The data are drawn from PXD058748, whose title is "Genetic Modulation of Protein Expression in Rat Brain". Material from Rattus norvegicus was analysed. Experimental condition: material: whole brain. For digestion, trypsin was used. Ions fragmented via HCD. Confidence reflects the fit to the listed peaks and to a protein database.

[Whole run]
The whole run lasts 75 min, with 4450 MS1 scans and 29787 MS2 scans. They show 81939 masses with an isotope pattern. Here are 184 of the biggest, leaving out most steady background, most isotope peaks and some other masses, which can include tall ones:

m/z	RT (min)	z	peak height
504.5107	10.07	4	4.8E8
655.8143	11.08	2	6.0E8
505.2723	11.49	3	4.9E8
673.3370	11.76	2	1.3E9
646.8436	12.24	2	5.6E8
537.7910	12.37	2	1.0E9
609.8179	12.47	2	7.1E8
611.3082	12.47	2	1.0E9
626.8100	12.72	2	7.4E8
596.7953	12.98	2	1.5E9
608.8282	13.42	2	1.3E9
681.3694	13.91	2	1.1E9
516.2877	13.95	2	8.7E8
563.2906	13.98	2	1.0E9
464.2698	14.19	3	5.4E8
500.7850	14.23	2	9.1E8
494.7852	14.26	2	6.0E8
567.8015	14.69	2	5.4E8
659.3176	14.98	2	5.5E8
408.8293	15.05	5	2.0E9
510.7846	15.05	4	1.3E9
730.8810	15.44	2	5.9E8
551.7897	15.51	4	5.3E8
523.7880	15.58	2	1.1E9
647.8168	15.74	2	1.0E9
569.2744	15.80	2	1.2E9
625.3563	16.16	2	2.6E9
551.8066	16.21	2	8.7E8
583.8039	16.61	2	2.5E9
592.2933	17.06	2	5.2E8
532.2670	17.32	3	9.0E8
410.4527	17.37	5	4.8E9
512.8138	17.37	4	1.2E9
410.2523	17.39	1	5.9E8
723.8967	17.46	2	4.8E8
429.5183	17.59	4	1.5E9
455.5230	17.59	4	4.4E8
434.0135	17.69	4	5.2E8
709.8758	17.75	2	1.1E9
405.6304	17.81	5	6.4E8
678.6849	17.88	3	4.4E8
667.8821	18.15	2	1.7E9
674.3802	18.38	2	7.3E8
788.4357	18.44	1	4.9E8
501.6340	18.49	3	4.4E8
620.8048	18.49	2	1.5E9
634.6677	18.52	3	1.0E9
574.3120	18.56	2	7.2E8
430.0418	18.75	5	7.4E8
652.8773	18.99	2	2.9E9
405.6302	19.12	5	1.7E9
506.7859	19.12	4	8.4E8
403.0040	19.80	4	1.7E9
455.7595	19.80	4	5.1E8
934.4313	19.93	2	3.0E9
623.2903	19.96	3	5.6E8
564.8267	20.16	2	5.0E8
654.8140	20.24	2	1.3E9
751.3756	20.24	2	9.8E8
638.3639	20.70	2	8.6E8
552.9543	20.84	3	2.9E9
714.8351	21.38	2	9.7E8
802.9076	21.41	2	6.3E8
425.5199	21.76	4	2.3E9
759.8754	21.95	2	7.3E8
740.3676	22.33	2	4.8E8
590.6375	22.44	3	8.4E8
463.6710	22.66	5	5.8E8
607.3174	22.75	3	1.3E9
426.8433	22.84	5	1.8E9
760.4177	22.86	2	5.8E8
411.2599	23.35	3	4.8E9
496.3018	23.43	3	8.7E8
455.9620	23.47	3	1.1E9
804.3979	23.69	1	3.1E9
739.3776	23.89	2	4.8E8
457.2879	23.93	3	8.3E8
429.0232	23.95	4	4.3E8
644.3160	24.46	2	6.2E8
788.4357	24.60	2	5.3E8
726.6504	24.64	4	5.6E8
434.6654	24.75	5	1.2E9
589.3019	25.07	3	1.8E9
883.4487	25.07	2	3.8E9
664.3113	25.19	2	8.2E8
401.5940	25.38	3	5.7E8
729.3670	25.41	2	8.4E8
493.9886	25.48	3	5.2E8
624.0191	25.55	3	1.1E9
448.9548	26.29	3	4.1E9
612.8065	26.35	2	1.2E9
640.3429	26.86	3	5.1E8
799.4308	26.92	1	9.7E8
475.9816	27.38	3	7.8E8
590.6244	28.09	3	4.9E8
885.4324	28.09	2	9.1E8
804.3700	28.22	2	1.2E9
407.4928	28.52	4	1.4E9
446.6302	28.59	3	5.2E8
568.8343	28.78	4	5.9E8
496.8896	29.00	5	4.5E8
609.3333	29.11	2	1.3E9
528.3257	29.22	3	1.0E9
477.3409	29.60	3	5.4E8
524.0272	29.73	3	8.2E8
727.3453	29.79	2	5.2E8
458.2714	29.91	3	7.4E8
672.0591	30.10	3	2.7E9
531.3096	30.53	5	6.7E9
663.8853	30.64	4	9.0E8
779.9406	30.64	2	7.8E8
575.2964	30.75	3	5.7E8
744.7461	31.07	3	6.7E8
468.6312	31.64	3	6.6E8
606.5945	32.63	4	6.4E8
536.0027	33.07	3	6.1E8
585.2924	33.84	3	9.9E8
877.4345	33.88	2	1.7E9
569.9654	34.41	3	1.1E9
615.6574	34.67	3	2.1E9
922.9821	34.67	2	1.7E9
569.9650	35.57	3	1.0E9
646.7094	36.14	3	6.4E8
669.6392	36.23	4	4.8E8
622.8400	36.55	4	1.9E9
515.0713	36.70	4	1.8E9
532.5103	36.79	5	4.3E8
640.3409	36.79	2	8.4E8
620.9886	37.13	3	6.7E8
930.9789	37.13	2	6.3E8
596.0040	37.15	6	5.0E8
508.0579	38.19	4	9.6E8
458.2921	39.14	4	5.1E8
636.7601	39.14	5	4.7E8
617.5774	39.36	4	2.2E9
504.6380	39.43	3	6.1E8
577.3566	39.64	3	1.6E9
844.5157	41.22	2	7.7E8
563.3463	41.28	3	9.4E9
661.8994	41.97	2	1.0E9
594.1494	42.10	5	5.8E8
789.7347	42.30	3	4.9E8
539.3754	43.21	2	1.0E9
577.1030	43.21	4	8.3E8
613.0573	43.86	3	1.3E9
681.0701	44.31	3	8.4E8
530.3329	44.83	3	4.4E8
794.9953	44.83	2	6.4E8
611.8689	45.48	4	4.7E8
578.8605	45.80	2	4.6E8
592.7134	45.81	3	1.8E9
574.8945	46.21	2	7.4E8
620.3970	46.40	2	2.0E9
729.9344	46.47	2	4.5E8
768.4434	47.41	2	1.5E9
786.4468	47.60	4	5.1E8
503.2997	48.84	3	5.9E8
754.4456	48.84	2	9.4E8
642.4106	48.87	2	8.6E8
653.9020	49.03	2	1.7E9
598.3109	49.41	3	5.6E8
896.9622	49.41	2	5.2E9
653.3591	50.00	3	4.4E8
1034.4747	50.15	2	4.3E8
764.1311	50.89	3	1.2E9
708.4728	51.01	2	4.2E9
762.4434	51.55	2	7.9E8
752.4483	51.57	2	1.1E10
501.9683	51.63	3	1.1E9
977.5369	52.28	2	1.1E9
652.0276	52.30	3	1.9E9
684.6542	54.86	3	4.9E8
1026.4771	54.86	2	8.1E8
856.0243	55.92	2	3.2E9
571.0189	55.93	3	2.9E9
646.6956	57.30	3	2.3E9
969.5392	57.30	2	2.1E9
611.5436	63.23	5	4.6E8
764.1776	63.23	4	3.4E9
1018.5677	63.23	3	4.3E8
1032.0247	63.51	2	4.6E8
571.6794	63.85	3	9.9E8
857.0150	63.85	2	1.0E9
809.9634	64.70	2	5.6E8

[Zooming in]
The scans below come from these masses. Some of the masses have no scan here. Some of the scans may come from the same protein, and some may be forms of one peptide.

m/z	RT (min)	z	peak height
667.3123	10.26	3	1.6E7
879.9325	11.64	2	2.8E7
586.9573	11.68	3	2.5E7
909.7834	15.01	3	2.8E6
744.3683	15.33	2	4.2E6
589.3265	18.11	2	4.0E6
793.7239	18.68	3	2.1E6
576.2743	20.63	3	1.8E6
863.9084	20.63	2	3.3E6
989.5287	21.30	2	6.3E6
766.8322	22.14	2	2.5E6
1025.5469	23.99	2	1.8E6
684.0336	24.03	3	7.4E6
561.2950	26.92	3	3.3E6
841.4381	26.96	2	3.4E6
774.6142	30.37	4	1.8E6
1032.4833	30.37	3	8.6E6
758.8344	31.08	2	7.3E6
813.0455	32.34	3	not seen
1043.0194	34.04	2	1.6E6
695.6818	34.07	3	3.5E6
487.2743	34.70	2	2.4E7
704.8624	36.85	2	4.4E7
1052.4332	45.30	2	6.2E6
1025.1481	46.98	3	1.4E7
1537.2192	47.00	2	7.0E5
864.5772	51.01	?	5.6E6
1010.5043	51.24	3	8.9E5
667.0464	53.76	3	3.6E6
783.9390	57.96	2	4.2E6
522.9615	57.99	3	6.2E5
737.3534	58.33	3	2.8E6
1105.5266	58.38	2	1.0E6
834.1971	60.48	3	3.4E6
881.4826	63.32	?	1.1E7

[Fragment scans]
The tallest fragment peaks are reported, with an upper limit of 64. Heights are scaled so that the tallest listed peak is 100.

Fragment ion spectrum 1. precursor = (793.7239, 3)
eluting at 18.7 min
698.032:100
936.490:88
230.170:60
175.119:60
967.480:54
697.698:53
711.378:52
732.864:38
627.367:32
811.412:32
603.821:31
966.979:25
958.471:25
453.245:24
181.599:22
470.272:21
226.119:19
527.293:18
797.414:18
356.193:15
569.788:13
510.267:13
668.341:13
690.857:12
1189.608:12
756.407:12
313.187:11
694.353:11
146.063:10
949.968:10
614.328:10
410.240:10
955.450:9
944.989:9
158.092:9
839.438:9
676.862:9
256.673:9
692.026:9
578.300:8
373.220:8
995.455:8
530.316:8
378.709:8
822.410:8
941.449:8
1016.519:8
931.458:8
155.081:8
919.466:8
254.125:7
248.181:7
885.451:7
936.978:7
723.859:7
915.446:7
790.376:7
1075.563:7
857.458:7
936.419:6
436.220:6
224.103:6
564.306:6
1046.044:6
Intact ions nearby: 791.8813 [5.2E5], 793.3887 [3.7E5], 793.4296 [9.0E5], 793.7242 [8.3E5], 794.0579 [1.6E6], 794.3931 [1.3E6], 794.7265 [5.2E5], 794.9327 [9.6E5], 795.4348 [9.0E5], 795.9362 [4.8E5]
Fragment matches: 146.063 [a1]; 155.081 [internal PG]; 158.092 [y1-NH3]; 175.119 [y1]; 226.119 [internal PQ]; 230.170 [cleaved tag]; 356.193 [y7²⁺]; 373.220 [y3]; 436.220 [internal PSGPP]; 453.245 [y4-NH3]; 470.272 [y4]; 510.267 [y5-NH3]; 527.293 [y5]; 530.316 [internal GK(tmt)D]; 603.821 [y11²⁺]; 614.328 [y6]; 627.367 [internal DPGK(tmt)]; 668.341 [y12²⁺]; 694.353 [y7-NH3]; 697.698 [y17³⁺]; 698.032 [y17³⁺ M+1]; 711.378 [y7]; 723.859 [y13-H2O²⁺]; 732.864 [y13²⁺]; 756.407 [internal PGK(tmt)DE]; 790.376 [y14²⁺]; 822.410 [y8-NH3]; 839.438 [y8]; 885.451 [internal PGK(tmt)DEE]; 915.446 [b6]; 919.466 [y9-NH3]; 936.490 [y9]; 955.450 [b15²⁺]; 995.455 [b16-NH3²⁺]; 1046.044 [y17²⁺]; 1075.563 [y10-NH3]; 1189.608 [y11-NH3]
Top hit: (ac)-MDPGK(tmt)DEENRPQPSGPPTR
Confidence in the match: 99%

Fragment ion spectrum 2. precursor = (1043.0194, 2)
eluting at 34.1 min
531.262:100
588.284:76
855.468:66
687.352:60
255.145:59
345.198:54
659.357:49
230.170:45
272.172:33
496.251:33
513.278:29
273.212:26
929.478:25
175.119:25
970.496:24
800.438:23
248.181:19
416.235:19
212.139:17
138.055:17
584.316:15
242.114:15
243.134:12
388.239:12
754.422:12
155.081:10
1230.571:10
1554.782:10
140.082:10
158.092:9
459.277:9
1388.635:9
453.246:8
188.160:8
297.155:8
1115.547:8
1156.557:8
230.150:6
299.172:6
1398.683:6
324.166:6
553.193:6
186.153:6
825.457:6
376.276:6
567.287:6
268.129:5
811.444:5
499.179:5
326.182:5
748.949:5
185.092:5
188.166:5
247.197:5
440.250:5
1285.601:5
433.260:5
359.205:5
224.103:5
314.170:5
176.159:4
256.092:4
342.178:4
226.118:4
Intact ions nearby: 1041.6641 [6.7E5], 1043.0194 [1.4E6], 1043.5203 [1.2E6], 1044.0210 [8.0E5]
Fragment matches: 155.081 [internal PG]; 158.092 [y1-NH3]; 175.119 [y1]; 185.092 [internal SP]; 224.103 [internal PGS-H2O]; 226.118 [internal APG]; 230.170 [cleaved tag]; 242.114 [internal PGS]; 243.134 [internal LE]; 255.145 [y2-NH3]; 272.172 [y2]; 314.170 [internal LEA]; 342.178 [y3-NH3]; 345.198 [b1]; 359.205 [y3]; 388.239 [a2]; 416.235 [b2]; 496.251 [y5-NH3]; 513.278 [y5]; 531.262 [b3]; 567.287 [y6-NH3]; 584.316 [y6]; 588.284 [b4]; 659.357 [a5]; 687.352 [b5]; 754.422 [y8]; 800.438 [b6]; 855.468 [y9]; 929.478 [b7]; 970.496 [y10]; 1115.547 [b9]; 1156.557 [y12]; 1230.571 [b10]; 1285.601 [y13]; 1388.635 [b12]; 1398.683 [y14]; 1554.782 [y16]
Top hit: (tmt)-DADGVLEADDTGIAPGSPR
Confidence in the match: 99%

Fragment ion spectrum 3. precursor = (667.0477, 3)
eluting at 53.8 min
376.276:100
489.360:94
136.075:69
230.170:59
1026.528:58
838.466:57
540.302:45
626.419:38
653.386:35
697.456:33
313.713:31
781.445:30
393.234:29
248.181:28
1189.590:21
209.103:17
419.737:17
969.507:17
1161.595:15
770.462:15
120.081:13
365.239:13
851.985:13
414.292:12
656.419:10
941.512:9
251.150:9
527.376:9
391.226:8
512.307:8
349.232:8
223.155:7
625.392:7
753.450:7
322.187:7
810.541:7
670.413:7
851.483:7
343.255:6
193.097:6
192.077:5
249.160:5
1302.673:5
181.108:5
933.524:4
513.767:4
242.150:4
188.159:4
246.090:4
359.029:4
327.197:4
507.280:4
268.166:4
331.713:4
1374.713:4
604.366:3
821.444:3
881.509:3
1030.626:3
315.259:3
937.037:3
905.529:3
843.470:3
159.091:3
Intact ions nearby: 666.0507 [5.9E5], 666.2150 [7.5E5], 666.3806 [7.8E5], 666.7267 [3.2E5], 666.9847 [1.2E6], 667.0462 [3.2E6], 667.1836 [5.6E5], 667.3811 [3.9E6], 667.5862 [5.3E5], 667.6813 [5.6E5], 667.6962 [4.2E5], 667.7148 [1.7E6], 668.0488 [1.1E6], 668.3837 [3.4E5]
Fragment matches: 120.081 [imm(F)]; 136.075 [imm(Y)]; 181.108 [internal AH-CO]; 209.103 [internal AH]; 223.155 [internal HL-CO]; 230.170 [cleaved tag]; 242.150 [internal LQ]; 246.090 [internal GMG]; 251.150 [internal HL]; 313.713 [y3²⁺]; 322.187 [internal IAH]; 349.232 [y4²⁺]; 365.239 [a1]; 376.276 [y1]; 393.234 [b1]; 489.360 [y2]; 512.307 [a2]; 540.302 [b2]; 625.392 [a3]; 626.419 [y3]; 653.386 [b3]; 697.456 [y4]; 753.450 [a4]; 781.445 [b4]; 810.541 [y5]; 821.444 [b5-NH3]; 838.466 [b5]; 941.512 [a6]; 969.507 [b6]; 1026.528 [b7]; 1030.626 [y7]; 1161.595 [a8]; 1189.590 [b8]; 1302.673 [b9]
Top hit: (tmt)-YFLQGMGYIAHLK(tmt)
Confidence in the match: 99%

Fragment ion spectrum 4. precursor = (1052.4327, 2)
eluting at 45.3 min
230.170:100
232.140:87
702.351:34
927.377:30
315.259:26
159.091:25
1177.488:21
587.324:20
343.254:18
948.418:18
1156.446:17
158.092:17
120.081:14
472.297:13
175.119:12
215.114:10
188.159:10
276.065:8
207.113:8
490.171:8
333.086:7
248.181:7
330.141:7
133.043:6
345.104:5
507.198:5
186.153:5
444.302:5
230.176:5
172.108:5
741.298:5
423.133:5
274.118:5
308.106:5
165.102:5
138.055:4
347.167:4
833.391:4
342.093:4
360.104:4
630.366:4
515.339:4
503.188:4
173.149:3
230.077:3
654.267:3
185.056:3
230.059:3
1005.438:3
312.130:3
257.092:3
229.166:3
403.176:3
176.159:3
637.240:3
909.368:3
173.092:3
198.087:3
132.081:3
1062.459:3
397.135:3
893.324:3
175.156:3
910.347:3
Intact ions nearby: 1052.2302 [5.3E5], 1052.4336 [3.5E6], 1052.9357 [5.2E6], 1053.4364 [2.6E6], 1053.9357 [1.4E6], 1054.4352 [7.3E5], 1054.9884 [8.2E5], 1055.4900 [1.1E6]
Fragment matches: 120.081 [imm(F)]; 133.043 [imm(C(cam))]; 158.092 [y1-NH3]; 159.091 [imm(W)]; 175.119 [y1]; 215.114 [y2-NH3]; 230.077 [internal DGG]; 230.170 [cleaved tag]; 232.140 [y2]; 274.118 [internal WS]; 276.065 [internal C(cam)D]; 308.106 [internal FC(cam)]; 315.259 [a1]; 330.141 [y3-NH3]; 333.086 [internal C(cam)DG]; 342.093 [internal EDD-H2O]; 343.254 [b1]; 345.104 [internal DGGD]; 347.167 [y3]; 360.104 [internal EDD]; 423.133 [internal FC(cam)D]; 444.302 [a2]; 472.297 [b2]; 490.171 [y4-NH3]; 507.198 [y4]; 587.324 [b3]; 637.240 [y5-NH3]; 654.267 [y5]; 702.351 [b4]; 741.298 [y6]; 833.391 [b5]; 909.368 [y7-H2O]; 910.347 [y7-NH3]; 927.377 [y7]; 948.418 [b6]; 1005.438 [b7]; 1062.459 [b8]; 1156.446 [y10]; 1177.488 [b9]
Top hit: (tmt)-IEDDMDGGDWSFC(cam)DGR
Confidence in the match: 99%

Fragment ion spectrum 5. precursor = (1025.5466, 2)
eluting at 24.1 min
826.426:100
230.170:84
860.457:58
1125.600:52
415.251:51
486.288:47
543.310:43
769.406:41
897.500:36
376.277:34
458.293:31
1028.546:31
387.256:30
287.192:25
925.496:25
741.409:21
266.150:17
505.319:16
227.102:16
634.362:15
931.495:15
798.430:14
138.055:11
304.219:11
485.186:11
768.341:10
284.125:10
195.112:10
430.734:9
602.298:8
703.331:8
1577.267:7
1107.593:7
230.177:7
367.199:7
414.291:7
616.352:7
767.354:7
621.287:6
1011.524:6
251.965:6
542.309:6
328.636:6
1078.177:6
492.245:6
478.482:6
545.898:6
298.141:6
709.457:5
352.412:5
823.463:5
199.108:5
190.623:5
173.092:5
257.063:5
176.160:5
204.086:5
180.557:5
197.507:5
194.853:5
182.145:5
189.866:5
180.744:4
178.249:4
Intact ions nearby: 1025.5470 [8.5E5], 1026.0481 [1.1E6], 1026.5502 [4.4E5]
Fragment matches: 195.112 [internal PP]; 199.108 [internal PE-CO]; 227.102 [internal PE]; 230.170 [cleaved tag]; 266.150 [internal PPA]; 284.125 [internal GPE]; 287.192 [b1]; 298.141 [internal APE]; 376.277 [y1]; 387.256 [a2]; 415.251 [b2]; 458.293 [a3]; 485.186 [internal PEEE]; 486.288 [b3]; 492.245 [internal PPAPE]; 505.319 [y2]; 543.310 [b4]; 616.352 [y3-H2O]; 621.287 [internal PPAPEE]; 634.362 [y3]; 741.409 [a6]; 769.406 [b6]; 798.430 [a7]; 826.426 [b7]; 860.457 [y5]; 897.500 [a8]; 925.496 [b8]; 931.495 [y6]; 1011.524 [y7-NH3]; 1028.546 [y7]; 1107.593 [y8-H2O]; 1125.600 [y8]
Top hit: (tmt)-GQAGPEGVPPAPEEEK(tmt)
Confidence in the match: 99%

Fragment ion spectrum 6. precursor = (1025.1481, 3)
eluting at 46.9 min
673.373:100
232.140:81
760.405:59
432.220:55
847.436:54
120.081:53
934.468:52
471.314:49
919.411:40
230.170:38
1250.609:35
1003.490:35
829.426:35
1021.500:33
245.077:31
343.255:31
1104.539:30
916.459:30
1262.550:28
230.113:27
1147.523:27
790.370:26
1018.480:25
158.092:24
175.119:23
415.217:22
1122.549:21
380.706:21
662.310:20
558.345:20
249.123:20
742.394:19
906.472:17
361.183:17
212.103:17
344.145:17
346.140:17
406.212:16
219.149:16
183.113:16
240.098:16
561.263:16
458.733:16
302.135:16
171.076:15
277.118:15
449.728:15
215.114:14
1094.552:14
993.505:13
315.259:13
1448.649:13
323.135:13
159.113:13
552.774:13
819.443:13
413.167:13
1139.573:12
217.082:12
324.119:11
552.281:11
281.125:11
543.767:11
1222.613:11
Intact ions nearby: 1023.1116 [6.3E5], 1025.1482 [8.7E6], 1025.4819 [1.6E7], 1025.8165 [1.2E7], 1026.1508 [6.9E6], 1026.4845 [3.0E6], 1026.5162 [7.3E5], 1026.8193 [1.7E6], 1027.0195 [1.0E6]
Fragment matches: 120.081 [imm(F)]; 158.092 [y1-NH3]; 175.119 [y1]; 212.103 [internal TQ-H2O]; 215.114 [y2-NH3]; 217.082 [internal ES]; 230.113 [internal TQ]; 230.170 [cleaved tag]; 232.140 [y2]; 245.077 [internal DE]; 249.123 [internal FE-CO]; 277.118 [internal FE]; 302.135 [internal SVD]; 315.259 [a1]; 343.255 [b1]; 344.145 [internal VDE]; 361.183 [y3]; 432.220 [y4]; 471.314 [b2]; 558.345 [b3]; 561.263 [y5]; 662.310 [y6]; 673.373 [b4]; 742.394 [b5-H2O]; 760.405 [b5]; 790.370 [y7]; 819.443 [a6]; 829.426 [b6-H2O]; 847.436 [b6]; 906.472 [a7]; 916.459 [b7-H2O]; 919.411 [y8]; 934.468 [b7]; 993.505 [a8]; 1003.490 [b8-H2O]; 1018.480 [y9]; 1021.500 [b8]; 1094.552 [a9]; 1104.539 [b9-H2O]; 1122.549 [b9]; 1147.523 [y10]; 1222.613 [a10]; 1250.609 [b10]; 1262.550 [y11]; 1448.649 [y13]
Top hit: (tmt)-LQSDSSSSTQVFESVDEVEQTEAEGR
Confidence in the match: 99%

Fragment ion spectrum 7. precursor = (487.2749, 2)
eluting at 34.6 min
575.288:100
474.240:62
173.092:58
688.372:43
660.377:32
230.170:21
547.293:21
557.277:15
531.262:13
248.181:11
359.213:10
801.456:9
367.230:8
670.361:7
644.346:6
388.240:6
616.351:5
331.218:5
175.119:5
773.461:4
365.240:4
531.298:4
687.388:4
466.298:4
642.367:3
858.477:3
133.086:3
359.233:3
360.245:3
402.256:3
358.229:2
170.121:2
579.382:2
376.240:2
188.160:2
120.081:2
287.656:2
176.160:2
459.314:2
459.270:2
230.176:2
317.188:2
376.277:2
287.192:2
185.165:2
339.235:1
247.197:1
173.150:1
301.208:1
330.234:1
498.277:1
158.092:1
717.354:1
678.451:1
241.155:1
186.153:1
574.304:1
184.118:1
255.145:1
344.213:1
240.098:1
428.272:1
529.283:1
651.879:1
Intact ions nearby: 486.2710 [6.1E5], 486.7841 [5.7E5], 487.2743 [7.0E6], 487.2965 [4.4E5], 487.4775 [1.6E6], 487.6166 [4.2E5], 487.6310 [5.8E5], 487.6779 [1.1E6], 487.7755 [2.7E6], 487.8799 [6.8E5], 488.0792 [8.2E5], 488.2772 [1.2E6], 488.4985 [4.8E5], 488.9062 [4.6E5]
Fragment matches: 173.092 [y2]; 230.170 [cleaved tag]; 331.218 [a1]; 359.213 [b1]; 474.240 [b2]; 547.293 [a3]; 557.277 [b3-H2O]; 575.288 [b3]; 660.377 [a4]; 670.361 [b4-H2O]; 688.372 [b4]; 773.461 [a5]; 801.456 [b5]; 858.477 [b6]
Top hit: (tmt)-EDTILGP
Confidence in the match: 80%
Runners-up: (tmt)-EDTIIGP, probability 15%
Leucine and isoleucine cannot be told apart here.

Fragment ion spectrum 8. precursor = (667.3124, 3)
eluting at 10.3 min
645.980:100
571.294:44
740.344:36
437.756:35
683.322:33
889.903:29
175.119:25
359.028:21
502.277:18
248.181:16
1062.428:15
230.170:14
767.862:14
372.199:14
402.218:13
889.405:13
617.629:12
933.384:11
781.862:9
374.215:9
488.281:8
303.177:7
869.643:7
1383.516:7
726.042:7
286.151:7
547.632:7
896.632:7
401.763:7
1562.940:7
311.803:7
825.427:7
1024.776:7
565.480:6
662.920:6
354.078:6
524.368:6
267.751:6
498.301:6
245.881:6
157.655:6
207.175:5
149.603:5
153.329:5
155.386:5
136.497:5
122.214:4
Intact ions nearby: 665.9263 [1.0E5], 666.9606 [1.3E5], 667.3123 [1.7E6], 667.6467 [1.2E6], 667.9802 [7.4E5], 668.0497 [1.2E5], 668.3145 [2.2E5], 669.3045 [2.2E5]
Fragment matches: 175.119 [y1]; 230.170 [cleaved tag]; 286.151 [y2-NH3]; 303.177 [y2]; 374.215 [y3]; 402.218 [b2]; 437.756 [b4²⁺]; 502.277 [b5²⁺]; 571.294 [y6-CH4SO]; 645.980 [precursor-CH4SO³⁺]; 683.322 [b8²⁺]; 740.344 [b10²⁺]; 933.384 [y9-CH4SO]; 1062.428 [y10-CH4SO]
Top hit: (tmt)-GDK(tmt)DEC(cam)SDGGM(ox)AQR
Confidence in the match: 99%

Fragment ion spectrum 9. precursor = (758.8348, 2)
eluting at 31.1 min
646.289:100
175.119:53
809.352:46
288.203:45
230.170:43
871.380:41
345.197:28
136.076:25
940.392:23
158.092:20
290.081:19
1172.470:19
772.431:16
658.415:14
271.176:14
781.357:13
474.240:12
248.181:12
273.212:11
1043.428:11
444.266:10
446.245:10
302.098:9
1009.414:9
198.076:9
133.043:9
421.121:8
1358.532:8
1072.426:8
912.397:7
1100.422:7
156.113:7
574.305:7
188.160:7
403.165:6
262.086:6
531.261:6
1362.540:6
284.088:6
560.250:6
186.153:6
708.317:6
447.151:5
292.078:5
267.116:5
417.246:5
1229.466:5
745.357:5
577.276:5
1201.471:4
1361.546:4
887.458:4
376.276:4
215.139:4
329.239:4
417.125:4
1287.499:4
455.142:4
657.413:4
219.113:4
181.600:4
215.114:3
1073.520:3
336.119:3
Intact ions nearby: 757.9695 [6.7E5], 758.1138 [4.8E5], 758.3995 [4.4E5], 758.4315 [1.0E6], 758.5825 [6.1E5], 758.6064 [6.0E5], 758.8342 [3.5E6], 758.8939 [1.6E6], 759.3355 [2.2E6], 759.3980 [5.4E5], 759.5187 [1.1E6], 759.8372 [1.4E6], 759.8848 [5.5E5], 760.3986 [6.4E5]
Fragment matches: 133.043 [imm(C(cam))]; 136.076 [imm(Y)]; 158.092 [y1-NH3]; 175.119 [y1]; 230.170 [cleaved tag]; 262.086 [internal C(cam)E-CO]; 271.176 [y2-NH3]; 284.088 [internal EGD-H2O]; 288.203 [y2]; 290.081 [internal C(cam)E]; 292.078 [internal MC(cam)]; 302.098 [internal EGD]; 336.119 [internal GDY]; 345.197 [b1]; 403.165 [internal C(cam)EL]; 417.246 [y3]; 421.121 [internal MC(cam)E]; 446.245 [a2]; 455.142 [internal YMC(cam)]; 474.240 [b2]; 531.261 [b3]; 560.250 [y4-NH3]; 577.276 [y4]; 646.289 [b4]; 708.317 [y5]; 781.357 [a5]; 809.352 [b5]; 871.380 [y6]; 912.397 [a6]; 940.392 [b6]; 1043.428 [y8]; 1072.426 [a7]; 1100.422 [b7]; 1172.470 [y9]; 1201.471 [a8]; 1229.466 [b8]
Top hit: (tmt)-DEGDYMC(cam)ELR
Confidence in the match: 99%

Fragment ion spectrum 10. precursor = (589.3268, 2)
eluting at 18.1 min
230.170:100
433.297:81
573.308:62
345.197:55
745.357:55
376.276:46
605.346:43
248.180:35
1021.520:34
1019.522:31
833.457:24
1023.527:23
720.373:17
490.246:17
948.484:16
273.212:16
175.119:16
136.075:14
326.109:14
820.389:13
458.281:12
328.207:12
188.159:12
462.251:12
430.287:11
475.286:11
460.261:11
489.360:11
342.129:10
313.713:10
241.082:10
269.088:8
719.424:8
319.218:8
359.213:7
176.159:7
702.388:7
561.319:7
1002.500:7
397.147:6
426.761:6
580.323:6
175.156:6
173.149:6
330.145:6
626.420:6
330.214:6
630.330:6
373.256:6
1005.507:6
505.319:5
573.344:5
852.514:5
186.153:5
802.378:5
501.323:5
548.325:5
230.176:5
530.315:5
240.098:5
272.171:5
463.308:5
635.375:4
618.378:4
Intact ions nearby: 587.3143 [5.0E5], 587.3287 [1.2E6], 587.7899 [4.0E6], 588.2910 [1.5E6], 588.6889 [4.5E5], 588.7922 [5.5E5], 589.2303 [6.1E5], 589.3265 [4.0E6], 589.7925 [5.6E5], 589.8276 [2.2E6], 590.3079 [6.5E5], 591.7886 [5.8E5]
Fragment matches: 230.170 [cleaved tag]; 359.213 [b1]; 376.276 [y1]; 430.287 [a2]; 433.297 [y2]; 458.281 [b2]; 530.315 [y3-H2O]; 548.325 [y3]; 573.308 [b3]; 580.323 [precursor-H2O²⁺]; 605.346 [y4]; 630.330 [b4]; 720.373 [y5]; 745.357 [b5]; 802.378 [b6]
Top hit: (tmt)-EVDGDGK(tmt)
Confidence in the match: 99%

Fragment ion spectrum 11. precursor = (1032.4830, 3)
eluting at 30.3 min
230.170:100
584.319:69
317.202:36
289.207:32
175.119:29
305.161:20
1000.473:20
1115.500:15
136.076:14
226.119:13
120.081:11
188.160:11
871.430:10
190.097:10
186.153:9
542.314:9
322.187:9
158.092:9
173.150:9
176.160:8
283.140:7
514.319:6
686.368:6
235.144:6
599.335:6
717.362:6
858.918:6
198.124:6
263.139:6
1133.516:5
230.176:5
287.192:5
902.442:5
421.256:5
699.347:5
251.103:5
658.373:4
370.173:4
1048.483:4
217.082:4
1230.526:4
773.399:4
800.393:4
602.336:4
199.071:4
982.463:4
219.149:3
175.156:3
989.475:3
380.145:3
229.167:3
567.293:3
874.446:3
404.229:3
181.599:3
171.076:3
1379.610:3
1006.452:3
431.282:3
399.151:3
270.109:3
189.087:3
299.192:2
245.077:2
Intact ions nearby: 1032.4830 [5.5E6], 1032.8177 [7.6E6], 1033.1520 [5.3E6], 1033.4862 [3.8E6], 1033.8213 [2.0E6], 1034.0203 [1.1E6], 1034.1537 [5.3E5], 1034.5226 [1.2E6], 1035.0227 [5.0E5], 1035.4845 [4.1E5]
Fragment matches: 120.081 [imm(F)]; 136.076 [imm(Y)]; 158.092 [y1-NH3]; 171.076 [internal ST-H2O]; 175.119 [y1]; 189.087 [internal ST]; 198.124 [internal PQ-CO]; 199.071 [internal SE-H2O]; 217.082 [internal SE]; 226.119 [internal PQ]; 230.170 [cleaved tag]; 235.144 [internal YV-CO]; 245.077 [internal ED]; 263.139 [internal YV]; 283.140 [internal PQG]; 289.207 [a1]; 305.161 [y2-NH3]; 317.202 [b1]; 322.187 [y2]; 370.173 [internal PQGS]; 380.145 [internal TDY]; 404.229 [y3-NH3]; 421.256 [y3]; 514.319 [a3]; 542.314 [b3]; 567.293 [y4-NH3]; 584.319 [y4]; 599.335 [b4]; 602.336 [internal DK(tmt)E]; 658.373 [a5]; 686.368 [b5]; 699.347 [y5]; 717.362 [internal DK(tmt)ED]; 773.399 [b6]; 800.393 [y6]; 858.918 [y12²⁺]; 871.430 [y7]; 874.446 [a7]; 902.442 [b7]; 982.463 [y8-H2O]; 989.475 [b8]; 1000.473 [y8]; 1048.483 [b16²⁺]; 1115.500 [y9]; 1230.526 [y10]; 1379.610 [b12]
Top hit: (tmt)-SPQGSSESTSSDK(tmt)EDDEATDYVFR
Confidence in the match: 99%

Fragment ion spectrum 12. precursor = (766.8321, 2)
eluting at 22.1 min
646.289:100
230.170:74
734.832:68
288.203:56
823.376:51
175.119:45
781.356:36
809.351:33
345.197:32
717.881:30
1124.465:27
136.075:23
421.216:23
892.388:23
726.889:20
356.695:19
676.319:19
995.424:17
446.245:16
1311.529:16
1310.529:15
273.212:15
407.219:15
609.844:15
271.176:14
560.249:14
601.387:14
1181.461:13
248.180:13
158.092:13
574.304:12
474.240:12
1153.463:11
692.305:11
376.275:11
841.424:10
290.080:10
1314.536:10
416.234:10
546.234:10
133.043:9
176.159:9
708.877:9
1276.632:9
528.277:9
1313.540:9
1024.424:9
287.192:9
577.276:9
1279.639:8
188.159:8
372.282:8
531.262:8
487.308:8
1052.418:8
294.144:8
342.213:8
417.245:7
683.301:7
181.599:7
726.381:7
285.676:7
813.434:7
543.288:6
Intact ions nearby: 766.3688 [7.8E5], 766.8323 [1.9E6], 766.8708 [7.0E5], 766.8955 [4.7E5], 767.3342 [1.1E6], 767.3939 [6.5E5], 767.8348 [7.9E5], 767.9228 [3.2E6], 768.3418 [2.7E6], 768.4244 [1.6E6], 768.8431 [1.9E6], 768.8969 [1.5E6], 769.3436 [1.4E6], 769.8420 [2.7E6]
Relative to scan 9, the neutral mass is about 15.99 Da heavier. The peaks in common include that scan's b2, b3, b4, b5, y1, y2, y3 and y4.
Fragment matches: 133.043 [imm(C(cam))]; 136.075 [imm(Y)]; 158.092 [y1-NH3]; 175.119 [y1]; 230.170 [cleaved tag]; 271.176 [y2-NH3]; 288.203 [y2]; 345.197 [b1]; 417.245 [y3]; 446.245 [a2]; 474.240 [b2]; 531.262 [b3]; 560.249 [y4-NH3]; 577.276 [y4]; 646.289 [b4]; 734.832 [precursor-CH4SO²⁺]; 781.356 [a5]; 809.351 [b5]; 823.376 [y6-CH4SO]; 892.388 [b6-CH4SO]; 995.424 [y8-CH4SO]; 1052.418 [b7-CH4SO]; 1124.465 [y9-CH4SO]; 1181.461 [b8-CH4SO]
Top hit: (tmt)-DEGDYM(ox)C(cam)ELR
Confidence in the match: 99%

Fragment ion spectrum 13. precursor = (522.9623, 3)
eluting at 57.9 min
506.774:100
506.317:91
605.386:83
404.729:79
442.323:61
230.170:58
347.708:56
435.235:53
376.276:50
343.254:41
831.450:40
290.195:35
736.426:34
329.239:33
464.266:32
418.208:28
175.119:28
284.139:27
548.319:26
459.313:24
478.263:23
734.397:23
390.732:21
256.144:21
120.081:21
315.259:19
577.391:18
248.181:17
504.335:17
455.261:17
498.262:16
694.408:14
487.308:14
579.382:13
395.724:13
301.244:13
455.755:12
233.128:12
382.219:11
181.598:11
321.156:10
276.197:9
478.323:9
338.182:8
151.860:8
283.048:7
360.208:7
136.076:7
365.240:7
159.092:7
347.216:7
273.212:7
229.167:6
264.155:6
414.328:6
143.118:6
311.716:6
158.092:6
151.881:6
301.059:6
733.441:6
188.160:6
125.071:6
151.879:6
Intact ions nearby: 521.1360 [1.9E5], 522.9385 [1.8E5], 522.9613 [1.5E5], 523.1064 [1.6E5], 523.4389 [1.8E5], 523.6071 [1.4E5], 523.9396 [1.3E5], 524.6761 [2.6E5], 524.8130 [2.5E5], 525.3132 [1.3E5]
Fragment matches: 136.076 [imm(Y)]; 158.092 [y1-NH3]; 159.092 [imm(W)]; 175.119 [y1]; 230.170 [cleaved tag]; 315.259 [a1]; 321.156 [y2-NH3]; 338.182 [y2]; 343.254 [b1]; 418.208 [y3-NH3]; 435.235 [y3]; 478.323 [a2]; 506.317 [b2]; 548.319 [y4]; 577.391 [a3]; 605.386 [b3]; 734.397 [y5]; 736.426 [b4]; 831.450 [y6]
Top hit: (tmt)-IYVMPWIPYR
Confidence in the match: 99%

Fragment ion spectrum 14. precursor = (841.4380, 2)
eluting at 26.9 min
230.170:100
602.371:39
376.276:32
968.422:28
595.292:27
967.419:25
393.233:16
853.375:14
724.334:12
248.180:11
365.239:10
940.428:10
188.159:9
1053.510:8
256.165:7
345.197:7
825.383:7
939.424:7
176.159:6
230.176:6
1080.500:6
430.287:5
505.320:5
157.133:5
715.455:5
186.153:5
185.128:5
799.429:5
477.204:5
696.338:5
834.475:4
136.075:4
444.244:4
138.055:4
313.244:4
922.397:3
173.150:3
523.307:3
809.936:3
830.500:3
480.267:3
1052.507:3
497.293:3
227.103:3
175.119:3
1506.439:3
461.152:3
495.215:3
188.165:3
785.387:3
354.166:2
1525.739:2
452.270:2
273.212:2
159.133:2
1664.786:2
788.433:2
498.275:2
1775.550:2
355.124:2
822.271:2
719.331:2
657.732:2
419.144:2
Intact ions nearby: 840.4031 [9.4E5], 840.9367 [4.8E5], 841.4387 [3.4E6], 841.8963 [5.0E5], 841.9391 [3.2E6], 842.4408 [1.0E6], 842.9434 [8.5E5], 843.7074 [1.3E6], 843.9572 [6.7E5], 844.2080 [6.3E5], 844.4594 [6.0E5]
Fragment matches: 136.075 [imm(Y)]; 230.170 [cleaved tag]; 365.239 [a1]; 376.276 [y1]; 393.233 [b1]; 452.270 [a2]; 461.152 [internal SDEE]; 480.267 [b2]; 505.320 [y2]; 595.292 [b3]; 602.371 [y3]; 696.338 [a4]; 715.455 [y4]; 724.334 [b4]; 825.383 [a5]; 853.375 [b5]; 939.424 [a6]; 967.419 [b6]; 968.422 [b6 M+1]; 1052.507 [a7]; 1080.500 [b7]
Top hit: (tmt)-YSDEENLPEK(tmt)
Confidence in the match: 99%

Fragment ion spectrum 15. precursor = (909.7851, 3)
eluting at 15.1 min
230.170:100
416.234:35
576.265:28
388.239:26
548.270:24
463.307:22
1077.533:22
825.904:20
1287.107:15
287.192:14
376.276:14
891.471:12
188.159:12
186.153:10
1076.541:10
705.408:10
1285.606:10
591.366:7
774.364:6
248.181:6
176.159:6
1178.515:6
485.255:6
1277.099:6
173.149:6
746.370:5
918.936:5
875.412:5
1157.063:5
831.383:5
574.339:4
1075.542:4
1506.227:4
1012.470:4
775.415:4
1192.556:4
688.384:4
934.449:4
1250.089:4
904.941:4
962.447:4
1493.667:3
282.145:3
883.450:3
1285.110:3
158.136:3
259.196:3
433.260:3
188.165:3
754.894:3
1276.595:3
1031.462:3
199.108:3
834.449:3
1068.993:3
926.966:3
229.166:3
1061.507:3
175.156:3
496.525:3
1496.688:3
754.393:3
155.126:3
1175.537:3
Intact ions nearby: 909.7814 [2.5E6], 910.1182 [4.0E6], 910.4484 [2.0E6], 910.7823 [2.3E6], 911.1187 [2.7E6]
Fragment matches: 199.108 [internal PT]; 230.170 [cleaved tag]; 259.196 [a1]; 287.192 [b1]; 376.276 [y1]; 388.239 [a2]; 416.234 [b2]; 463.307 [y2]; 548.270 [a3]; 574.339 [y3-NH3]; 576.265 [b3]; 591.366 [y3]; 688.384 [y4-NH3]; 705.408 [y4]; 746.370 [a5]; 774.364 [b5]; 775.415 [y10²⁺]; 825.904 [b11²⁺]; 834.449 [y5]; 875.412 [b6]; 883.450 [y12²⁺]; 891.471 [y6]; 918.936 [b13²⁺]; 926.966 [y13²⁺]; 934.449 [a7]; 962.447 [b7]; 1031.462 [b8-H2O]; 1068.993 [b16²⁺]; 1076.541 [y16²⁺]; 1077.533 [y8]; 1175.537 [y9-NH3]; 1178.515 [b9]; 1192.556 [y9]
Top hit: (tmt)-GEC(cam)PTTSSEK(tmt)DGEGENQSK(tmt)
Confidence in the match: 99%

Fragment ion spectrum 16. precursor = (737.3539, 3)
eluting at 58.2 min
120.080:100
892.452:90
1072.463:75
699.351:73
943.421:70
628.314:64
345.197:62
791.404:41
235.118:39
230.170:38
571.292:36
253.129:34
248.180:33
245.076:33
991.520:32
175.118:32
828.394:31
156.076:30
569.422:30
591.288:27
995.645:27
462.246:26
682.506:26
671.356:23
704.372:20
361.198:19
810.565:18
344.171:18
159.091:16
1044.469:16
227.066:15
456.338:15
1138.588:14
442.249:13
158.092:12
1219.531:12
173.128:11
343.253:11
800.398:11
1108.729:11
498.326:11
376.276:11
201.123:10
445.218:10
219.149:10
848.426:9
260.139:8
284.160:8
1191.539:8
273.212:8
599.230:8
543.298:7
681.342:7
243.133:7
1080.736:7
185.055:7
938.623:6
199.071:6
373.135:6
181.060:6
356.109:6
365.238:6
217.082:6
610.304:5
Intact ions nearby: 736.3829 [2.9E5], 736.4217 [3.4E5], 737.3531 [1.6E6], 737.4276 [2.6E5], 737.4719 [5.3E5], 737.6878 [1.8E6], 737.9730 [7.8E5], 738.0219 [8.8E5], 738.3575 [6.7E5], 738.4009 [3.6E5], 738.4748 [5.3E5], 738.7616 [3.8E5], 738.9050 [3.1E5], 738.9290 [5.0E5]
Fragment matches: 120.080 [imm(F)]; 158.092 [y1-NH3]; 159.091 [imm(W)]; 173.128 [internal VT-CO]; 175.118 [y1]; 201.123 [internal VT]; 217.082 [internal ED-CO]; 227.066 [internal ED-H2O]; 230.170 [cleaved tag]; 243.133 [internal IE]; 245.076 [internal ED]; 344.171 [y2-NH3]; 345.197 [b1]; 361.198 [y2]; 373.135 [internal GAED]; 442.249 [b2]; 445.218 [y3-NH3]; 462.246 [y3]; 543.298 [a3]; 571.292 [b3]; 591.288 [y4]; 599.230 [internal PEGAED]; 610.304 [b4-H2O]; 628.314 [b4]; 671.356 [a5]; 681.342 [b5-H2O]; 699.351 [b5]; 704.372 [y5]; 791.404 [y6]; 800.398 [a6]; 828.394 [b6]; 892.452 [y7]; 943.421 [b7]; 991.520 [y8]; 1044.469 [a8]; 1072.463 [b8]; 1138.588 [y9]; 1191.539 [a9]; 1219.531 [b9]
Top hit: (tmt)-DPEGAEDEFVTSIETWR
Confidence in the match: 99%

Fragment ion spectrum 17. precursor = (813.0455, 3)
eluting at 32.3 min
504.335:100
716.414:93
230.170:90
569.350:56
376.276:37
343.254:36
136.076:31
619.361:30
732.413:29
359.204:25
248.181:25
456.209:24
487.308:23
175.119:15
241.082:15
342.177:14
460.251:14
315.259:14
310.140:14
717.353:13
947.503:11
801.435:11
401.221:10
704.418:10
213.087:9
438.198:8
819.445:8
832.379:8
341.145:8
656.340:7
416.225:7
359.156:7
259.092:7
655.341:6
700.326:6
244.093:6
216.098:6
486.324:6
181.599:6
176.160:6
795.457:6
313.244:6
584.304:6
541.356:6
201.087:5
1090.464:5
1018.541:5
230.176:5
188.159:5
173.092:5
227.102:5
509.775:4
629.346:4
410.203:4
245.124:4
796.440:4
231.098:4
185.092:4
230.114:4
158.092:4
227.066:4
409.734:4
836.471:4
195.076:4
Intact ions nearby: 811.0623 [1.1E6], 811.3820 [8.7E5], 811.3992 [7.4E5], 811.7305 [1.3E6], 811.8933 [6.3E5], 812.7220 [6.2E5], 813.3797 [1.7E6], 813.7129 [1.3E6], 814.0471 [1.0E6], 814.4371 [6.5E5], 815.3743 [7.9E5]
Fragment matches: 136.076 [imm(Y)]; 158.092 [y1-NH3]; 175.119 [y1]; 230.170 [cleaved tag]; 245.124 [y2-NH3]; 315.259 [a1]; 341.145 [internal QET-H2O]; 342.177 [y3-NH3]; 343.254 [b1]; 359.156 [internal QET]; 359.204 [y3]; 456.209 [internal QETP]; 460.251 [y4]; 541.356 [a3]; 569.350 [b3]; 700.326 [y6-NH3]; 704.418 [a4]; 717.353 [y6]; 732.413 [b4]; 801.435 [b5-H2O]; 819.445 [b5]; 832.379 [y7]; 947.503 [b6]; 1018.541 [b7]; 1090.464 [y9]
Top hit: (tmt)-LPEYSQAAEEEEDQETPSR
Confidence in the match: 99%

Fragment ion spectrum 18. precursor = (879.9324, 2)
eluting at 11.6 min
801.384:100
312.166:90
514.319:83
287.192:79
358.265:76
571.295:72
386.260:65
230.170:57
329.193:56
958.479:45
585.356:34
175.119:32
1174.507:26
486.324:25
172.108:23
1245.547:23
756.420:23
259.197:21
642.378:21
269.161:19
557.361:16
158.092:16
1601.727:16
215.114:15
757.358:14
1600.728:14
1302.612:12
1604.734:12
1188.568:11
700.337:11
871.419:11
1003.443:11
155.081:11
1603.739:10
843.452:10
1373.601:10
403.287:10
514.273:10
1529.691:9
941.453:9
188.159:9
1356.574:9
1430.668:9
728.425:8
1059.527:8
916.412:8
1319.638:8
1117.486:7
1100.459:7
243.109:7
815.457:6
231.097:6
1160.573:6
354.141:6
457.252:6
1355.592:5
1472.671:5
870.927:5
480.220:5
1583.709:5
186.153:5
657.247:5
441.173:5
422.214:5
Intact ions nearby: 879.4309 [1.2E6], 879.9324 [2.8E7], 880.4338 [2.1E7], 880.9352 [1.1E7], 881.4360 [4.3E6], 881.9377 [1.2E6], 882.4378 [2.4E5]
Fragment matches: 155.081 [internal PG]; 158.092 [y1-NH3]; 175.119 [y1]; 215.114 [y2-NH3]; 230.170 [cleaved tag]; 231.097 [internal TE]; 243.109 [internal AGN]; 259.197 [a1]; 287.192 [b1]; 312.166 [y3-NH3]; 329.193 [y3]; 358.265 [a2]; 386.260 [b2]; 457.252 [y4]; 486.324 [a3]; 514.273 [y5]; 514.319 [b3]; 557.361 [a4]; 571.295 [y6]; 585.356 [b4]; 642.378 [b5]; 700.337 [y7]; 728.425 [a6]; 756.420 [b6]; 801.384 [y8]; 815.457 [a7]; 843.452 [b7]; 870.927 [precursor-H2O²⁺]; 871.419 [precursor-NH3²⁺]; 916.412 [y9]; 941.453 [b8-NH3]; 958.479 [b8]; 1003.443 [y10]; 1059.527 [b9]; 1100.459 [y11-NH3]; 1117.486 [y11]; 1160.573 [a10]; 1174.507 [y12]; 1188.568 [b10]; 1245.547 [y13]; 1302.612 [b12]; 1355.592 [y14-H2O]; 1356.574 [y14-NH3]; 1373.601 [y14]; 1430.668 [b13]; 1472.671 [y15]
Top hit: (tmt)-GVQAGNSDTEGGQPGR
Confidence in the match: 99%

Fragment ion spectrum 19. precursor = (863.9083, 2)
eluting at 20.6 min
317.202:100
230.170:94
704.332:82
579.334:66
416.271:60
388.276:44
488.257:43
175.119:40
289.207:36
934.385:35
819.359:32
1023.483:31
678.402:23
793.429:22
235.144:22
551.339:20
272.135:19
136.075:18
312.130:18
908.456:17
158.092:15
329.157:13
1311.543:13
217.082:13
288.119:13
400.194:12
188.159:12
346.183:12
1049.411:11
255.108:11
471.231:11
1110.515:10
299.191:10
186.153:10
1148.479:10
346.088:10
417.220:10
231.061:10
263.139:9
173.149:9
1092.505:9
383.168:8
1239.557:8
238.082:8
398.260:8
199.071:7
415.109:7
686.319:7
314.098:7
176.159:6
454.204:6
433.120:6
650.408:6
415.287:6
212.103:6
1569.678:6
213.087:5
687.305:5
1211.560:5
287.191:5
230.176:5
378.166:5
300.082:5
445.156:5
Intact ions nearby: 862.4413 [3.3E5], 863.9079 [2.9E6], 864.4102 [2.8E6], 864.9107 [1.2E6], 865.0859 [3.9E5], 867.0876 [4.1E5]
Fragment matches: 136.075 [imm(Y)]; 158.092 [y1-NH3]; 175.119 [y1]; 199.071 [internal SE-H2O]; 217.082 [internal SE]; 230.170 [cleaved tag]; 231.061 [internal DD]; 235.144 [internal VY-CO]; 263.139 [internal VY]; 272.135 [y2-NH3]; 288.119 [internal SEA]; 289.207 [a1]; 317.202 [b1]; 329.157 [y3-NH3]; 346.088 [internal DDD]; 346.183 [y3]; 378.166 [internal YVD]; 388.276 [a2]; 398.260 [b2-H2O]; 400.194 [y4-NH3]; 416.271 [b2]; 417.220 [y4]; 433.120 [internal DDDS]; 445.156 [internal VDDD]; 471.231 [y5-NH3]; 488.257 [y5]; 551.339 [a3]; 579.334 [b3]; 650.408 [a4]; 678.402 [b4]; 686.319 [y7-H2O]; 687.305 [y7-NH3]; 704.332 [y7]; 793.429 [b5]; 819.359 [y8]; 908.456 [b6]; 934.385 [y9]; 1023.483 [b7]; 1049.411 [y10]; 1092.505 [b8-H2O]; 1110.515 [b8]; 1148.479 [y11]; 1211.560 [a9]; 1239.557 [b9]; 1311.543 [y12]
Top hit: (tmt)-SVYVDDDSEAAGNR
Confidence in the match: 99%

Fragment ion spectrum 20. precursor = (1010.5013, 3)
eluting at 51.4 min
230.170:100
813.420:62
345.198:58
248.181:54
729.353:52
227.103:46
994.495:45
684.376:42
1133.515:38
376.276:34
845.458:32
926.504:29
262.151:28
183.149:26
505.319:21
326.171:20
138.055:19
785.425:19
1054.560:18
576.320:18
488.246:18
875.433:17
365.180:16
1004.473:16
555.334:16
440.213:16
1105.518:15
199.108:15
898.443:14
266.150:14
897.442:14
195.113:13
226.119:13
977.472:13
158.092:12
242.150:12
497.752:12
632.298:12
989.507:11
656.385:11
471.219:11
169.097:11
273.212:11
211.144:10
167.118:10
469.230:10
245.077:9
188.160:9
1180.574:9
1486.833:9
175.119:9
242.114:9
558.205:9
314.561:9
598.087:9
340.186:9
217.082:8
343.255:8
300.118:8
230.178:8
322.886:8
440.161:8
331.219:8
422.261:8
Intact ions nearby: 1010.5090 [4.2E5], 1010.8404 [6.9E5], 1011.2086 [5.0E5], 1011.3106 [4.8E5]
Fragment matches: 158.092 [y1-NH3]; 175.119 [y1]; 226.119 [internal APG]; 230.170 [cleaved tag]; 242.114 [internal PGS]; 262.151 [y2]; 266.150 [internal PPA]; 340.186 [internal PLE]; 345.198 [b1]; 365.180 [y7²⁺]; 440.213 [internal PLND]; 469.230 [internal PLEE]; 471.219 [y4-NH3]; 488.246 [y4]; 497.752 [y10²⁺]; 555.334 [b3]; 632.298 [y6]; 656.385 [a4]; 684.376 [b4]; 729.353 [y7]; 785.425 [a5]; 813.420 [b5]; 897.442 [y9]; 898.443 [y9 M+1]; 926.504 [b6]; 977.472 [y10-NH3]; 994.495 [y10]; 1054.560 [b7]; 1105.518 [y11-NH3]
Top hit: (tmt)-DPLEEIQPLNDLDEGQPPAPGSPESR
Confidence in the match: 99%

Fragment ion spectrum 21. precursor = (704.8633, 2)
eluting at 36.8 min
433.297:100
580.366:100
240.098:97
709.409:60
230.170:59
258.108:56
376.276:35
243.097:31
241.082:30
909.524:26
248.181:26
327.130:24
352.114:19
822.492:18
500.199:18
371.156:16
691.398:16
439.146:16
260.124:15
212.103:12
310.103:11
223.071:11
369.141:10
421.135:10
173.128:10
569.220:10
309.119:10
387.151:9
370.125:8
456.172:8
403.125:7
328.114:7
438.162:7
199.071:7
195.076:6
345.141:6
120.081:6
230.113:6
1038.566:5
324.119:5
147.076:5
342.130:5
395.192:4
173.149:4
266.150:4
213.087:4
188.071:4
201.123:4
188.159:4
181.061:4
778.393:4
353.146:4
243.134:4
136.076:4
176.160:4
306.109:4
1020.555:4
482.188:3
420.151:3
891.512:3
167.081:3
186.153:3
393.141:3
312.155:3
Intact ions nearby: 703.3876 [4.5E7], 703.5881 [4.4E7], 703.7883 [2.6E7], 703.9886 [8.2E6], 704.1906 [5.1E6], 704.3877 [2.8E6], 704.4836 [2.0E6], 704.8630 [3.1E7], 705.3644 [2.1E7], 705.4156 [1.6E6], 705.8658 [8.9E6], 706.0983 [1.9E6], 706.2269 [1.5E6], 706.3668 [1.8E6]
Fragment matches: 120.081 [imm(F)]; 173.128 [internal SL-CO]; 201.123 [internal SL]; 230.113 [internal EQ-CO]; 230.170 [cleaved tag]; 240.098 [internal EQ-H2O]; 243.097 [b2]; 243.134 [internal LE]; 258.108 [internal EQ]; 327.130 [internal QES-H2O]; 345.141 [internal QES]; 353.146 [b3-H2O]; 369.141 [internal EQE-H2O]; 371.156 [b3]; 376.276 [y1]; 387.151 [internal EQE]; 433.297 [y2]; 482.188 [b4-H2O]; 500.199 [b4]; 569.220 [b5-H2O]; 580.366 [y3]; 691.398 [y4-H2O]; 709.409 [y4]; 822.492 [y5]; 891.512 [y6-H2O]; 909.524 [y6]; 1020.555 [y7-H2O]; 1038.566 [y7]
Top hit: (ac)-AEQESLEFGK(tmt)
Confidence in the match: 99%

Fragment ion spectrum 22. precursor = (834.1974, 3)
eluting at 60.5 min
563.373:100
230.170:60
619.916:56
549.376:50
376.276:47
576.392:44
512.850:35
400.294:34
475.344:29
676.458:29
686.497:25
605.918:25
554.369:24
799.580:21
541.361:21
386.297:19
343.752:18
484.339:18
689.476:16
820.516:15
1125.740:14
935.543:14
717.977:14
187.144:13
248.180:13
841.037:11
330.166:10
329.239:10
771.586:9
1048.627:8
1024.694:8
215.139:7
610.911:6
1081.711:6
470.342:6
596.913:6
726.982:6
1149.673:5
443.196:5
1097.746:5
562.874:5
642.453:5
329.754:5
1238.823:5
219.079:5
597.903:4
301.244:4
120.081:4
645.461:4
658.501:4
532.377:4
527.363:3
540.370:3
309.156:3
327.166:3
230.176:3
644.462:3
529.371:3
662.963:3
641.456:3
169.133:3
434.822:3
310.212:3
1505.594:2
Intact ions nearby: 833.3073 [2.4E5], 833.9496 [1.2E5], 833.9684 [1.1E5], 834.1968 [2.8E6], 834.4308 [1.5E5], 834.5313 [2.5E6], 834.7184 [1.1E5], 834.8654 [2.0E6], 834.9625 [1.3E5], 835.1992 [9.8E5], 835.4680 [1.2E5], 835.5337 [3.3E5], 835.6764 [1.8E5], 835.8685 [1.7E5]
Fragment matches: 187.144 [internal TI-CO]; 215.139 [internal TI]; 230.170 [cleaved tag]; 301.244 [a1]; 327.166 [internal PAGT]; 329.239 [b1]; 330.166 [internal TLD]; 343.752 [b2²⁺]; 376.276 [y1]; 400.294 [b3²⁺]; 475.344 [y2]; 484.339 [b5²⁺]; 512.850 [b6²⁺]; 554.369 [b7-H2O²⁺]; 563.373 [b7²⁺]; 576.392 [y3]; 610.911 [b8-H2O²⁺]; 619.916 [b8²⁺]; 658.501 [a2]; 676.458 [b9²⁺]; 686.497 [b2]; 689.476 [y4]; 717.977 [b10-H2O²⁺]; 726.982 [b10²⁺]; 771.586 [a3]; 799.580 [b3]; 820.516 [y5]; 841.037 [b12²⁺]; 935.543 [y6]; 1024.694 [b6]; 1048.627 [y7]; 1097.746 [a7]; 1125.740 [b7]; 1149.673 [y8]; 1238.823 [b8]
Top hit: (tmt)-VK(tmt)IPAGTILTLDMLTVK(tmt)
Confidence in the match: 99%

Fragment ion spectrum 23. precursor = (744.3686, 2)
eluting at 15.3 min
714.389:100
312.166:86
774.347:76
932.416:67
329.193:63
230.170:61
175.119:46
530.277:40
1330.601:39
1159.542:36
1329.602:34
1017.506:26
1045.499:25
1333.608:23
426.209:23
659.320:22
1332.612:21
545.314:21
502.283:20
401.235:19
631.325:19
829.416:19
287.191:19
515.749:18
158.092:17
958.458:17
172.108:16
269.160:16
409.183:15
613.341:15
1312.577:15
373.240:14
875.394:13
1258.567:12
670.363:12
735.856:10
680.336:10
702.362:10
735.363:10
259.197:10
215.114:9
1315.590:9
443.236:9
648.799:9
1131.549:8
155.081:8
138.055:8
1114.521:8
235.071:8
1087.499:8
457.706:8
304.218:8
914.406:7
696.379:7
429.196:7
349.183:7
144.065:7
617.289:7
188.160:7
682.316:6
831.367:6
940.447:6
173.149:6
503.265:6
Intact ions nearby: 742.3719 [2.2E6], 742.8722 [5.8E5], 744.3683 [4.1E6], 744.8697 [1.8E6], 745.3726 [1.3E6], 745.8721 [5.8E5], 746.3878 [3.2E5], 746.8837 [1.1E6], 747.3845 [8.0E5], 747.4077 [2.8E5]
Fragment matches: 155.081 [internal PG]; 158.092 [y1-NH3]; 175.119 [y1]; 215.114 [y2-NH3]; 230.170 [cleaved tag]; 259.197 [a1]; 287.191 [b1]; 312.166 [y3-NH3]; 329.193 [y3]; 349.183 [y7-NH3²⁺]; 373.240 [a2]; 401.235 [b2]; 426.209 [y4-NH3]; 443.236 [y4]; 502.283 [a3]; 530.277 [b3]; 613.341 [y6]; 631.325 [a4]; 659.320 [b4]; 696.379 [y7-H2O]; 714.389 [y7]; 735.363 [precursor-H2O²⁺]; 735.856 [precursor-NH3²⁺]; 774.347 [b5]; 829.416 [y8]; 875.394 [b6]; 914.406 [b7-H2O]; 932.416 [b7]; 940.447 [y9-H2O]; 958.458 [y9]; 1017.506 [a8]; 1045.499 [b8]; 1087.499 [y10]; 1131.549 [a9]; 1159.542 [b9]
Top hit: (tmt)-GNEEDTGLNPGR
Confidence in the match: 99%

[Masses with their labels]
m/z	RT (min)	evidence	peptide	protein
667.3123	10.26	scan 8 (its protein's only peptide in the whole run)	(tmt)-GDK(tmt)DEC(cam)SDGGM(ox)AQR	Cep170b (rests on one peptide)
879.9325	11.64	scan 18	(tmt)-GVQAGNSDTEGGQPGR	Acin1
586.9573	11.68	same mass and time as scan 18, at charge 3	(tmt)-GVQAGNSDTEGGQPGR	Acin1
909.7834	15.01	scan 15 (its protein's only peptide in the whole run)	(tmt)-GEC(cam)PTTSSEK(tmt)DGEGENQSK(tmt)	Ogfrl1 (rests on one peptide)
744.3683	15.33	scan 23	(tmt)-GNEEDTGLNPGR	Ptprz1
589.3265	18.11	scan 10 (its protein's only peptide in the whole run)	(tmt)-EVDGDGK(tmt)	Inhba (rests on one peptide)
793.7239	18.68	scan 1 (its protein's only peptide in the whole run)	(ac)-MDPGK(tmt)DEENRPQPSGPPTR	Ercc1 (rests on one peptide)
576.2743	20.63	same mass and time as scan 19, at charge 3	(tmt)-SVYVDDDSEAAGNR	Adgrl1
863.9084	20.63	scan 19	(tmt)-SVYVDDDSEAAGNR	Adgrl1
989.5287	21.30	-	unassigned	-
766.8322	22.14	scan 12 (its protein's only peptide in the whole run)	(tmt)-DEGDYM(ox)C(cam)ELR	Thy1 (rests on one peptide)
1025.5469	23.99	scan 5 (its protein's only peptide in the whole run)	(tmt)-GQAGPEGVPPAPEEEK(tmt)	Hyou1 (rests on one peptide)
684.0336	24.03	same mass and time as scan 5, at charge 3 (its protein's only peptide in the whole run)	(tmt)-GQAGPEGVPPAPEEEK(tmt)	Hyou1 (rests on one peptide)
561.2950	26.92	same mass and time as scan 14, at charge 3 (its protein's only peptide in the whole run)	(tmt)-YSDEENLPEK(tmt)	Aif1l (rests on one peptide)
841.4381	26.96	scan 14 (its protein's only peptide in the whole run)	(tmt)-YSDEENLPEK(tmt)	Aif1l (rests on one peptide)
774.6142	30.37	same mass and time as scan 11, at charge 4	(tmt)-SPQGSSESTSSDK(tmt)EDDEATDYVFR	Sgsm1
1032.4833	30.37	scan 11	(tmt)-SPQGSSESTSSDK(tmt)EDDEATDYVFR	Sgsm1
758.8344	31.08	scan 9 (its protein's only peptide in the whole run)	(tmt)-DEGDYMC(cam)ELR	Thy1 (rests on one peptide)
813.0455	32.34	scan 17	(tmt)-LPEYSQAAEEEEDQETPSR	Acin1
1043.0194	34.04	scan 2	(tmt)-DADGVLEADDTGIAPGSPR	Ptprz1
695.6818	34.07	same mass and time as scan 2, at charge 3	(tmt)-DADGVLEADDTGIAPGSPR	Ptprz1
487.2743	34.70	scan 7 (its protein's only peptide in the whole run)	(tmt)-EDTILGP (I or L uncertain)	Adprh (rests on one peptide)
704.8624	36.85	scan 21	(ac)-AEQESLEFGK(tmt)	Myo1d
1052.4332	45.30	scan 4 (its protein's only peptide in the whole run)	(tmt)-IEDDMDGGDWSFC(cam)DGR	Itga6 (rests on one peptide)
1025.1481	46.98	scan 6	(tmt)-LQSDSSSSTQVFESVDEVEQTEAEGR	Sgsm1
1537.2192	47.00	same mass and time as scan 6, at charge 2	(tmt)-LQSDSSSSTQVFESVDEVEQTEAEGR	Sgsm1
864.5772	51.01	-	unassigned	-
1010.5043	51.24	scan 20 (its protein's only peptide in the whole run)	(tmt)-DPLEEIQPLNDLDEGQPPAPGSPESR	Mast3 (rests on one peptide)
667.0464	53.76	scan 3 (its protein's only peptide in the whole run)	(tmt)-YFLQGMGYIAHLK(tmt)	Ndrg4 (rests on one peptide)
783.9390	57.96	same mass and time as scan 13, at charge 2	(tmt)-IYVMPWIPYR	Adgrl1
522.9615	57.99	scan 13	(tmt)-IYVMPWIPYR	Adgrl1
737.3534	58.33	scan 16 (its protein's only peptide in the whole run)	(tmt)-DPEGAEDEFVTSIETWR	Abhd4 (rests on one peptide)
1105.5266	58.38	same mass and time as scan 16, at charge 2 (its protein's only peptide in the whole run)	(tmt)-DPEGAEDEFVTSIETWR	Abhd4 (rests on one peptide)
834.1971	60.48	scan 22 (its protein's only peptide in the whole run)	(tmt)-VK(tmt)IPAGTILTLDMLTVK(tmt)	Nans (rests on one peptide)
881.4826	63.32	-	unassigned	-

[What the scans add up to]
- Scans 2 and 23: 2 peptides of Receptor-type tyrosine-protein phosphatase zeta (Ptprz1, Q62656). These scans cover residues 436-447 and 1578-1596 of its 2316 residues.
- Scans 6 and 11: 2 peptides of Small G protein signaling modulator 1 (Sgsm1, A0A8I6A6E1). These scans cover residues 397-420 and 720-745 of its 1148 residues.
- Scans 13 and 19: 2 peptides of Adhesion G protein-coupled receptor L1 (Adgrl1, O88917). These scans cover residues 174-183 and 330-343 of its 1515 residues.
- Scans 17 and 18: 2 peptides of Apoptotic chromatin condensation inducer in the nucleus (Acin1, E9PST5). These scans cover residues 238-256 and 833-848 of its 1339 residues.